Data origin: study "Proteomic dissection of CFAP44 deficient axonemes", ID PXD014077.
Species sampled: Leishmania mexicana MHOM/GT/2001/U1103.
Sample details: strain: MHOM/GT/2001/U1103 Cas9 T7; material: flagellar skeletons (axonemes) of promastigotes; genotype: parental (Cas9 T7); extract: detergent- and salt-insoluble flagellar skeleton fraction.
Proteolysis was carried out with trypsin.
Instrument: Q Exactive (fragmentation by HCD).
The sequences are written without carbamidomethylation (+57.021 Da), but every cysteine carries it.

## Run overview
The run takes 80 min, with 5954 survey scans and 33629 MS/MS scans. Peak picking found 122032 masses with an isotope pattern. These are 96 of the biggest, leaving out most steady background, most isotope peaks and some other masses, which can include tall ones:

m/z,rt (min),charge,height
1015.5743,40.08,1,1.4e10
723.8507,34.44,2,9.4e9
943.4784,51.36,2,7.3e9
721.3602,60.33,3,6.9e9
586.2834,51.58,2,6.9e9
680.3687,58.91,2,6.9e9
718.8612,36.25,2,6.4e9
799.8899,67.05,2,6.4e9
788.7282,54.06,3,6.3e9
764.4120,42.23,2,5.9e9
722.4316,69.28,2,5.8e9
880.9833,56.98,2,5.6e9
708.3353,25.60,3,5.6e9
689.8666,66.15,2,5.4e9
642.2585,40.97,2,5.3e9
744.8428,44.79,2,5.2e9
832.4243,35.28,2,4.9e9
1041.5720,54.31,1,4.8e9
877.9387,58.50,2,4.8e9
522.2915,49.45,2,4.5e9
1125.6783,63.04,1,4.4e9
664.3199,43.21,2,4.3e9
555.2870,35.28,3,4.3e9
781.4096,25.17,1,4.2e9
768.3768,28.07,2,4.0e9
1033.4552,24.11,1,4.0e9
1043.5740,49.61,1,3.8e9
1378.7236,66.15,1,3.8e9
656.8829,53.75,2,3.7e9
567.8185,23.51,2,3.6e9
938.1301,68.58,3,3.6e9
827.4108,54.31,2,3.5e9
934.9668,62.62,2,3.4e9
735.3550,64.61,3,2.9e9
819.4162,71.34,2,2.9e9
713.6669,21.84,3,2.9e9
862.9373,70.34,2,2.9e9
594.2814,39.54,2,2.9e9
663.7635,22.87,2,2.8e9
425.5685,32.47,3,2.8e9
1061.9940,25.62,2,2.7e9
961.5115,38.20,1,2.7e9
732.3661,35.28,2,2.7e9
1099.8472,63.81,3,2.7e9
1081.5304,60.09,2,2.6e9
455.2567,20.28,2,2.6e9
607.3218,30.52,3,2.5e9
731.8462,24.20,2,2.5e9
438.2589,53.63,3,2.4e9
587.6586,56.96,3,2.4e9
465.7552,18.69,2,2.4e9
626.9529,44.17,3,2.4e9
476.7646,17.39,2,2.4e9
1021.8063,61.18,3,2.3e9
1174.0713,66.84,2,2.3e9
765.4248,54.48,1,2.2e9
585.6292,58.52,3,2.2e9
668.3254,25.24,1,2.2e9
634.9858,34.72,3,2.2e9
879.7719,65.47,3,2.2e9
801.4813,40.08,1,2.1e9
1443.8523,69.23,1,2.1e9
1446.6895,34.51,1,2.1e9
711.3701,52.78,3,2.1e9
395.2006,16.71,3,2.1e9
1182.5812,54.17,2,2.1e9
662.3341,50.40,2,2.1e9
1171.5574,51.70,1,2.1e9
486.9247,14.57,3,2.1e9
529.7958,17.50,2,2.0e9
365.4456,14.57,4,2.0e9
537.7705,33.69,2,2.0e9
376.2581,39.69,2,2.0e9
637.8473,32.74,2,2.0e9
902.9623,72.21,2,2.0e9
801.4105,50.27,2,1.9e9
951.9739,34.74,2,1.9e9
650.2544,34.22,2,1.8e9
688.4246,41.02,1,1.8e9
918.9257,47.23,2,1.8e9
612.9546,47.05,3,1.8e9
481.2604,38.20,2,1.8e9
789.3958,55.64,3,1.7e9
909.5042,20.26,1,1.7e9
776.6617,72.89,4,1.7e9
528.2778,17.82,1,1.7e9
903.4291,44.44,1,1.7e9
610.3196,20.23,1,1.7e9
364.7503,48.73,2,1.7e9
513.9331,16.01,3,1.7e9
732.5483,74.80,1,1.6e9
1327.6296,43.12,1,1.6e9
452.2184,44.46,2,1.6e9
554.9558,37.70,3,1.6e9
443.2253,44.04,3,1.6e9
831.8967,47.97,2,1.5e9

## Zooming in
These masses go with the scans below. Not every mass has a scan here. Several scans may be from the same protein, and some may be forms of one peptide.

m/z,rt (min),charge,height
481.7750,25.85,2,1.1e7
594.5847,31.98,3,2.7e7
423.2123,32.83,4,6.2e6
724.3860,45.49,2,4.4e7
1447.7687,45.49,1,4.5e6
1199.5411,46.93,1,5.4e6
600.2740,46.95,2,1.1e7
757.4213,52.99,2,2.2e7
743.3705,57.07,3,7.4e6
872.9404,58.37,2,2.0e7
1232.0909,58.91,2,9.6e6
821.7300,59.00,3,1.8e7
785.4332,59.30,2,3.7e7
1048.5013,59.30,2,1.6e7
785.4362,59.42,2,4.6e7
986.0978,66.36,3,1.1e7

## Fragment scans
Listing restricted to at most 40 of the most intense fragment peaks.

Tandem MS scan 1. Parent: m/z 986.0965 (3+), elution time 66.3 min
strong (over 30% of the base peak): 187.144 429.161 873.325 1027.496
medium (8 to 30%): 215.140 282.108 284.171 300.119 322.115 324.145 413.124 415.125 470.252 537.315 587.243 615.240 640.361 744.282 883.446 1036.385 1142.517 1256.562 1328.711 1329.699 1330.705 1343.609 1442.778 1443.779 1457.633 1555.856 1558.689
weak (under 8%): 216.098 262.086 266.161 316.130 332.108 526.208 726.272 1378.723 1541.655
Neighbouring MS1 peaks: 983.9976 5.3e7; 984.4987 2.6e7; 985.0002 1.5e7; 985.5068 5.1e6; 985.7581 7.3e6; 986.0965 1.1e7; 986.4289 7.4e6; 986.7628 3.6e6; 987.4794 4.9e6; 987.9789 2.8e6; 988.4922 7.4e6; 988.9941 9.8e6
What each peak is:
ion	m/z
y2+ +HK	284.171
y3+ +W	470.252
y5+ +GL	640.361
y7+ +NE	883.446
y9+ +GS	1027.496
y10+ +D	1142.517
y11+ +N	1256.562
y12+ +S	1343.609
y13+ +N	1457.633
y14+ +T	1558.689
b2+ +TL	215.140
y2-H2O+	266.161
y14-NH3+	1541.655
a2+	187.144
int. TN	216.098
int. PSD-H2O	282.108
int. PSD	300.119
int. EW	316.130
int. WH	324.145
int. SDE	332.108
int. PSDE	429.161
int. PSDEW	615.240
int. PSDEWE	744.282
Peptide: TLPSDEWEEYFTNSNDGSNEGLWHK with an M+1 precursor, fairly high, 90%
Source protein: Carbamoyl phosphate synthase arginine-specific large chain (LMXM_16_0590, E9AQL8)

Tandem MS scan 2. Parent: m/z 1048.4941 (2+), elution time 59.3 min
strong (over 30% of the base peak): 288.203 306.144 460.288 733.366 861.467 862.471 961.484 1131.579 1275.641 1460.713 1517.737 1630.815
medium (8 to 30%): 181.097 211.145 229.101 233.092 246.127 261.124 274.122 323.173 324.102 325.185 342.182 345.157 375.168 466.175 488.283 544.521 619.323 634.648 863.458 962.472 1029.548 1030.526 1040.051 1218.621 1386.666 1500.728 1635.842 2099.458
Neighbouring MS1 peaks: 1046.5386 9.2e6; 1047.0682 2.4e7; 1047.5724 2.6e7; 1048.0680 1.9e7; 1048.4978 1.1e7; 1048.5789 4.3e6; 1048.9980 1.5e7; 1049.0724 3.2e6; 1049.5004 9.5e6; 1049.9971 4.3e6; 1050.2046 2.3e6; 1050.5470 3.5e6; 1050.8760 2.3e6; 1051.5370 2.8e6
What each peak is:
ion	m/z
y2+ +LR	288.203
y4+ +AE	488.283
y5+ +M	619.323
y6+ +N	733.366
y8+ +VE	961.484
y10+ +GI	1131.579
y11+ +S	1218.621
y12+ +G	1275.641
y14+ +GQ	1460.713
y15+ +G	1517.737
y16+ +L	1630.815
b3+ +AAY	306.144
b4+ +C	466.175
y13-NH3+	1386.666
int. CL-CO	246.127
int. CL	274.122
int. YC	324.102
Peptide: AAYCLGGQGSGIVENMAELR, fairly high, 90%
Source protein: Carbamoyl phosphate synthase arginine-specific large chain (LMXM_16_0590, E9AQL8)

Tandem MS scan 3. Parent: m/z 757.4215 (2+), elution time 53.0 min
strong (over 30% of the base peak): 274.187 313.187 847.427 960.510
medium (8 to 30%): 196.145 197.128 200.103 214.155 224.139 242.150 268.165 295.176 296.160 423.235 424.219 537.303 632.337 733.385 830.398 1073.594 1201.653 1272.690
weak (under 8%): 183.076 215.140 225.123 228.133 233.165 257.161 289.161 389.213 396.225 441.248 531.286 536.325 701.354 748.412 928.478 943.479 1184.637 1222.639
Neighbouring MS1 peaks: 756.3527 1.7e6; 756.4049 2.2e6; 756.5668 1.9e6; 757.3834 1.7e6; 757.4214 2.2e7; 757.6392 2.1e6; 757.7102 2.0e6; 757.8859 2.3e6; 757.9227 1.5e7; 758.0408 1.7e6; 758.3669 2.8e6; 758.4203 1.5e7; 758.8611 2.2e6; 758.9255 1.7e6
What each peak is:
ion	m/z
y2+ +VR	274.187
y3+ +D	389.213
y5+ +AA	531.286
y6+ +T	632.337
y7+ +T	733.385
y8+ +N	847.427
y8++	424.219
y9+ +L	960.510
y10+ +L	1073.594
y10++	537.303
y11+ +Q	1201.653
y12+ +A	1272.690
b2+ +QL	242.150
b3+ +A	313.187
b4+ +Q	441.248
y2-NH3+	257.161
y8-NH3+	830.398
y9-NH3+	943.479
b2-H2O+	224.139
b2-NH3+	225.123
b3-H2O+	295.176
b3-NH3+	296.160
b4-H2O+	423.235
b12-H2O+	1222.639
a2+	214.155
prec-H2O++	748.412
int. AQ	200.103
int. LN	228.133
Peptide: QLAQLLNTTAADVR, high, 99%
Source protein: Carbamoyl phosphate synthase arginine-specific large chain (LMXM_16_0590, E9AQL8)

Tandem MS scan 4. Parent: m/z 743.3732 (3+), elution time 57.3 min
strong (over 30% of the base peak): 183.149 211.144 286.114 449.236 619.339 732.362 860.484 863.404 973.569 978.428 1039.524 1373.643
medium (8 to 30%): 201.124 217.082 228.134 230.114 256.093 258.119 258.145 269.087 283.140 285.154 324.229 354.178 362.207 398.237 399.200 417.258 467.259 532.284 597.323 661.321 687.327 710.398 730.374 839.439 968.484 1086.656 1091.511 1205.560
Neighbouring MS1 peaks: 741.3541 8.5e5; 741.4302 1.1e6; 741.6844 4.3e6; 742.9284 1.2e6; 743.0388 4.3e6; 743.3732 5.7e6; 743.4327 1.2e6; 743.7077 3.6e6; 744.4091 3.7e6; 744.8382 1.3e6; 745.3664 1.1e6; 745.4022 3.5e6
What each peak is:
ion	m/z
y3+ +RNK	417.258
y4+ +D	532.284
y5+ +E	661.321
y6+ +A	732.362
y7+ +M	863.404
y8+ +D	978.428
y9+ +I	1091.511
y10+ +N	1205.560
y12+ +PA	1373.643
y12++	687.327
b3+ +SGL	258.145
int. PAN	283.140
int. LPI	324.229
int. PILGTD	597.323
Peptide: SGLPILGTDPANIDMAEDRNK with an M+1 precursor, high, 99%
Source protein: Carbamoyl phosphate synthase arginine-specific large chain (LMXM_16_0590, E9AQL8)

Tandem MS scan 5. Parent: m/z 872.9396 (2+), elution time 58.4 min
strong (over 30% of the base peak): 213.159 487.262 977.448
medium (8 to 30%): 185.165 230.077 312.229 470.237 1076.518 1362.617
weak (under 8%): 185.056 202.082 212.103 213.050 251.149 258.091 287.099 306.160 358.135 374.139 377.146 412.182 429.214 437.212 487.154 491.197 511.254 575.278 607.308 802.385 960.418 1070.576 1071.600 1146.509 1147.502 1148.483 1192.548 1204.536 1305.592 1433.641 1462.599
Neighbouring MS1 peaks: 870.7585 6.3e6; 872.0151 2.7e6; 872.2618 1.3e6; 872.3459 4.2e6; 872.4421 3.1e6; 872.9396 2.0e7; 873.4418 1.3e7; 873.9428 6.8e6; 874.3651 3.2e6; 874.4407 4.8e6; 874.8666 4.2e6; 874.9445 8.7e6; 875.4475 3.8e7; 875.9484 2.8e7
What each peak is:
ion	m/z
y4+	487.262
y8+	977.448
y9+ +V	1076.518
y11+ +ND	1305.592
y12+ +G	1362.617
y13+ +A	1433.641
b2+ +VL	213.159
b3+ +V	312.229
y4-NH3+	470.237
y8-NH3+	960.418
a2+	185.165
int. ND-CO	202.082
int. PN	212.103
int. ND	230.077
int. GND	287.099
int. AGND	358.135
int. PFMD	491.197
Peptide: VLVAGNDVPFMDPNTR, fairly high, 90%
Source protein: Carbamoyl phosphate synthase arginine-specific large chain (LMXM_16_0590, E9AQL8)

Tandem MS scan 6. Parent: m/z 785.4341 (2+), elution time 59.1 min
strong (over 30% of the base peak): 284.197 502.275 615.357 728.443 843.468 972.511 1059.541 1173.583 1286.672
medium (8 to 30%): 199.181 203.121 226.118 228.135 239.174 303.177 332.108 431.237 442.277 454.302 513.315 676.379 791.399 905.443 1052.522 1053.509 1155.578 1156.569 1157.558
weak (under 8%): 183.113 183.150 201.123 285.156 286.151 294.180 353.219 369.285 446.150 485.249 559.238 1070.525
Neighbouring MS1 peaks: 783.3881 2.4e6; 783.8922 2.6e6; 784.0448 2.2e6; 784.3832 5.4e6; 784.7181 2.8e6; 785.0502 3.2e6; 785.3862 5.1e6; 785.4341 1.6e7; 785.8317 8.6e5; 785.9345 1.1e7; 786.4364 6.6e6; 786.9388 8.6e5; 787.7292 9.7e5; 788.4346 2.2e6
What each peak is:
ion	m/z
y2+ +QR	303.177
y3+ +Q	431.237
y4+ +A	502.275
y5+ +L	615.357
y6+ +I	728.443
y7+ +D	843.468
y8+ +E	972.511
y9+ +S	1059.541
y10+ +N	1173.583
y11+ +L	1286.672
b3+ +LGL	284.197
y2-NH3+	286.151
y4-NH3+	485.249
y10-H2O+	1155.578
y10-NH3+	1156.569
int. LN	228.135
int. SED	332.108
int. NSED	446.150
Peptide: LGLLNSEDILAQQR, high, 99%
Source protein: MORN repeat-containing protein 3 (LMXM_31_0420, E9B2G3)

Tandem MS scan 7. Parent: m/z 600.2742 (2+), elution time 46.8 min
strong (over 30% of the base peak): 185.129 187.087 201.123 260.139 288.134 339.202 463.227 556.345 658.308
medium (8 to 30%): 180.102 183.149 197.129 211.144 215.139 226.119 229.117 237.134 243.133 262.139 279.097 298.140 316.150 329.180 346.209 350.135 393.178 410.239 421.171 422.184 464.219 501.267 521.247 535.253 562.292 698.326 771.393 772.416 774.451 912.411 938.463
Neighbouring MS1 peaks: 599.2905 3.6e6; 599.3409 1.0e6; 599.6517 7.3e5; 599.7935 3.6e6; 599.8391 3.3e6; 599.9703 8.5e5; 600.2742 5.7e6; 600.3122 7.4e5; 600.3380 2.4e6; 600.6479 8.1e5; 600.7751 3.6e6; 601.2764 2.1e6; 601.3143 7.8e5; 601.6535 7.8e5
What each peak is:
ion	m/z
y2+ +DK	262.139
y3+ +M	393.178
y4+ +A	464.219
y5+ +A	535.253
y8+ +VDY	912.411
b2+ +TW	288.134
a2+	260.139
int. DYA	350.135
int. DYAA	421.171
Peptide: TWVDYAAMDK, high, 99%
Source protein: MORN repeat-containing protein 3 (LMXM_31_0420, E9B2G3)

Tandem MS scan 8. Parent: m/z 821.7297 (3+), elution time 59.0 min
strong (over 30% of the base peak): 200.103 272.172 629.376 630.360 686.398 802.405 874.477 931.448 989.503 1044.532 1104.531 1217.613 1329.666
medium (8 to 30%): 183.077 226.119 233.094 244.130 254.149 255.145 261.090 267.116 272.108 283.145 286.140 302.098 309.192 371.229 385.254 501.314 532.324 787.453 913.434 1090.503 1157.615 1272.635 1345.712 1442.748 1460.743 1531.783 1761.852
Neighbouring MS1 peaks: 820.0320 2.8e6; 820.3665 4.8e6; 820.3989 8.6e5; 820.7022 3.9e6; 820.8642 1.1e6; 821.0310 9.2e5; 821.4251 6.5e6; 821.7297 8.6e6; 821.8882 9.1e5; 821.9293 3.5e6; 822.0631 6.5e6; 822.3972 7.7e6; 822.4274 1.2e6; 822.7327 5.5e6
What each peak is:
ion	m/z
y2+ +PR	272.172
y3+ +I	385.254
y4+ +F	532.324
y5+ +P	629.376
y6+ +G	686.398
y7+ +T	787.453
y8+ +S	874.477
y9+ +D	989.503
y10+ +D	1104.531
y11+ +I	1217.613
y12+ +K	1345.712
y13+ +D	1460.743
y14+ +A	1531.783
y20++	1090.503
y2-NH3+	255.145
int. TM	233.094
int. DK	244.130
int. ME	261.090
int. DDA	302.098
int. VLGT	371.229
Peptide: AVLGTMEDDADKIDDSTGPFIPR, high, 99%
Source protein: MORN repeat-containing protein 3 (LMXM_31_0420, E9B2G3)
Apparently also in the isolation window: AQLGDILEGDEALAAR, charge 2, m/z 821.43; its peaks: b2+ 200.103, y5+ 501.314, y6+ 630.360, y8+ 802.405, y9+ 931.448, y10+ 1044.532, y11+ 1157.615, y12+ 1272.635, y13+ 1329.666, y14+ 1442.748

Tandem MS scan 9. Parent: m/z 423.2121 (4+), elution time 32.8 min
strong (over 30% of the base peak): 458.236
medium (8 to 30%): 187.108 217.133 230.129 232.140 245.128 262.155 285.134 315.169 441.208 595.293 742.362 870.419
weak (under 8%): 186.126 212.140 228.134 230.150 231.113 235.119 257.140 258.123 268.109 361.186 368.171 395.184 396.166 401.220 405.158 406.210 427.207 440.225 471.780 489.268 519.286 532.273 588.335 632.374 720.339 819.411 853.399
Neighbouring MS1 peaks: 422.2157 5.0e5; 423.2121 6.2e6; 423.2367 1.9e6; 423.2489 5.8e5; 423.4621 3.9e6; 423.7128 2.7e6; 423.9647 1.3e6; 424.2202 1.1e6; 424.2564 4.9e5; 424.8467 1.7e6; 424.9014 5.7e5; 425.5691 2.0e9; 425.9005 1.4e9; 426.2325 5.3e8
What each peak is:
ion	m/z
y2+ +GR	232.140
y3+ +E	361.186
y4+ +P	458.236
y5+ +H	595.293
y6+ +F	742.362
y7+ +Q	870.419
b2+ +TK	230.150
y4-H2O+	440.225
y4-NH3+	441.208
y7-NH3+	853.399
b2-H2O+	212.140
int. SV	187.108
int. PF-CO	217.133
int. VQ	228.134
int. HP	235.119
int. PF	245.128
int. FH-CO	257.140
int. FH	285.134
int. SVQ	315.169
int. PFC	405.158
Peptide: TKPFCSVQFHPEGR, high, 99%
Source protein: Carbamoyl phosphate synthase arginine-specific large chain (LMXM_16_0590, E9AQL8)

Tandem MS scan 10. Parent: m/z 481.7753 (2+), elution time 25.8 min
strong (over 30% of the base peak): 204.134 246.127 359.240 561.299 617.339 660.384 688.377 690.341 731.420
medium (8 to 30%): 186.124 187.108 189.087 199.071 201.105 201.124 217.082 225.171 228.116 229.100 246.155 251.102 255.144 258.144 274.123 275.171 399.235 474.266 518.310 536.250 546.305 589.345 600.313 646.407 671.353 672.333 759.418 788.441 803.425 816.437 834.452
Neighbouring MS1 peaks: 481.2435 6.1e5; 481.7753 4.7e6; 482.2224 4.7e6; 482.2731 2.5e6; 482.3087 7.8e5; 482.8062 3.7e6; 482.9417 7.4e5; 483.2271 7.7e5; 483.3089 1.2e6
What each peak is:
ion	m/z
y2+ +GK	204.134
y3+ +A	275.171
b3+ +RLE	399.235
b4+ +F	546.305
b5+ +A	617.339
b6+ +A	688.377
b7+ +A	759.418
b8+ +G	816.437
y2-H2O+	186.124
y2-NH3+	187.108
y3-NH3+	258.144
b5-NH3+	600.313
b6-NH3+	671.353
a4+	518.310
a5+	589.345
a6+	660.384
a7+	731.420
a8+	788.441
Peptide: RLEFAAAGK, high, 99%
Source protein: MORN repeat-containing protein 3 (LMXM_31_0420, E9B2G3)

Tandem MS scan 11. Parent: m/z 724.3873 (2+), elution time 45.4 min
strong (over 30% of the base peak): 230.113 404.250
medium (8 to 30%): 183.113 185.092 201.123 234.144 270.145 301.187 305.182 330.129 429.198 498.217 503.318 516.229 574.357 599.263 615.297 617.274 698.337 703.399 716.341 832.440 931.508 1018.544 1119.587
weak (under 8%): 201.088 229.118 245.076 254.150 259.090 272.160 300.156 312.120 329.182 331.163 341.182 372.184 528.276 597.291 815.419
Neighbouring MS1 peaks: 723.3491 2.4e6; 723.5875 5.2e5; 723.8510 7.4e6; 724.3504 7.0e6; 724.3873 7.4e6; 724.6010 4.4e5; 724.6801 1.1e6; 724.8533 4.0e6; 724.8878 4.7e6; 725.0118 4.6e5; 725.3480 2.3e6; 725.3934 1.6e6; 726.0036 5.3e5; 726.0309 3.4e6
What each peak is:
ion	m/z
y2+ +SK	234.144
y3+ +A	305.182
y4+ +V	404.250
y5+ +V	503.318
y6+ +A	574.357
y7+ +E	703.399
y8+ +E	832.440
y9+ +V	931.508
y10+ +S	1018.544
y11+ +T	1119.587
b3+ +SAA	230.113
b4+ +V	329.182
y8-NH3+	815.419
a4+	301.187
int. VT-H2O	183.113
int. EA	201.088
int. VT	201.123
int. VE	229.118
int. AVT-H2O	254.150
int. EE	259.090
int. AVT	272.160
int. EAV	300.156
int. EEA-H2O	312.120
int. EEA	330.129
int. VEEA	429.198
Peptide: SAAVTSVEEAVVASK, high, 99%
Source protein: Carbamoyl phosphate synthase arginine-specific large chain (LMXM_16_0590, E9AQL8)

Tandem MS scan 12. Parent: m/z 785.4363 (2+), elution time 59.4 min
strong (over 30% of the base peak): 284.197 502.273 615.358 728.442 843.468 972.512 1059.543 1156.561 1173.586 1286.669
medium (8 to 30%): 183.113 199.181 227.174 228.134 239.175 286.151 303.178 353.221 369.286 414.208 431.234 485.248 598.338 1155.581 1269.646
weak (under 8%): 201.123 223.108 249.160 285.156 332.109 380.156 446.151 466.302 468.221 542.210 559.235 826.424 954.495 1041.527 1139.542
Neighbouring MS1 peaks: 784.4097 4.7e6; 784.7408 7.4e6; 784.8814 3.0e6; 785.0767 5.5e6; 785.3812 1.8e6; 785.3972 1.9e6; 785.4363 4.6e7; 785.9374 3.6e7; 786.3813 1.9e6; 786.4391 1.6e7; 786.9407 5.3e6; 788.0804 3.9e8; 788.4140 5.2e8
Same precursor as scan 6 and at about the same time. Recurring here: that scan's y4+, y5+, y6+, y7+, y8+, y9+, y10+ and y11+.
What each peak is:
ion	m/z
y2+ +QR	303.178
y3+ +Q	431.234
y4+ +A	502.273
y5+ +L	615.358
y6+ +I	728.442
y7+ +D	843.468
y8+ +E	972.512
y9+ +S	1059.543
y10+ +N	1173.586
y11+ +L	1286.669
b3+ +LGL	284.197
y2-NH3+	286.151
y3-NH3+	414.208
y4-NH3+	485.248
y8-H2O+	954.495
y9-H2O+	1041.527
y10-H2O+	1155.581
y10-NH3+	1156.561
y11-NH3+	1269.646
int. LL-CO	199.181
int. LL	227.174
int. LN	228.134
int. SED	332.109
int. NSED	446.151
Peptide: LGLLNSEDILAQQR, high, 99%
Source protein: MORN repeat-containing protein 3 (LMXM_31_0420, E9B2G3)

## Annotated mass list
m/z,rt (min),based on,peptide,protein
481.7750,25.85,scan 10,RLEFAAAGK,MORN repeat-containing protein 3 (E9B2G3)
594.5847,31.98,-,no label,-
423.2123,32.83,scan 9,TKPFCSVQFHPEGR,Carbamoyl phosphate synthase arginine-specific large chain (E9AQL8)
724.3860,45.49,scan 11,SAAVTSVEEAVVASK,Carbamoyl phosphate synthase arginine-specific large chain (E9AQL8)
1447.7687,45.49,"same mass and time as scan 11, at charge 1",SAAVTSVEEAVVASK,Carbamoyl phosphate synthase arginine-specific large chain (E9AQL8)
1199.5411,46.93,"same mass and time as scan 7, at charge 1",TWVDYAAMDK,MORN repeat-containing protein 3 (E9B2G3)
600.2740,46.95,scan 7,TWVDYAAMDK,MORN repeat-containing protein 3 (E9B2G3)
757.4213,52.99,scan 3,QLAQLLNTTAADVR,Carbamoyl phosphate synthase arginine-specific large chain (E9AQL8)
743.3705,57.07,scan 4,SGLPILGTDPANIDMAEDRNK with an M+1 precursor,Carbamoyl phosphate synthase arginine-specific large chain (E9AQL8)
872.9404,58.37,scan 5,VLVAGNDVPFMDPNTR,Carbamoyl phosphate synthase arginine-specific large chain (E9AQL8)
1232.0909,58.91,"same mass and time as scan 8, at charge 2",AVLGTMEDDADKIDDSTGPFIPR,MORN repeat-containing protein 3 (E9B2G3)
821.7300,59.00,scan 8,AVLGTMEDDADKIDDSTGPFIPR,MORN repeat-containing protein 3 (E9B2G3)
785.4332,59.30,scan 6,LGLLNSEDILAQQR,MORN repeat-containing protein 3 (E9B2G3)
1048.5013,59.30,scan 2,AAYCLGGQGSGIVENMAELR,Carbamoyl phosphate synthase arginine-specific large chain (E9AQL8)
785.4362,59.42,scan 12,LGLLNSEDILAQQR,MORN repeat-containing protein 3 (E9B2G3)
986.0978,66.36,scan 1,TLPSDEWEEYFTNSNDGSNEGLWHK with an M+1 precursor,Carbamoyl phosphate synthase arginine-specific large chain (E9AQL8)

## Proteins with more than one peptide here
- Scans 1, 2, 3, 4, 5, 9 and 11: 7 peptides of Carbamoyl phosphate synthase arginine-specific large chain (LMXM_16_0590, E9AQL8). These scans cover residues 145-160, 304-342, 511-525, 535-554, 863-876 and 1019-1039 of its 1842 residues.
- Scans 6, 7, 8, 10 and 12: 4 peptides of MORN repeat-containing protein 3 (LMXM_31_0420, E9B2G3). These scans cover residues 623-659 and 667-685 of its 718 residues.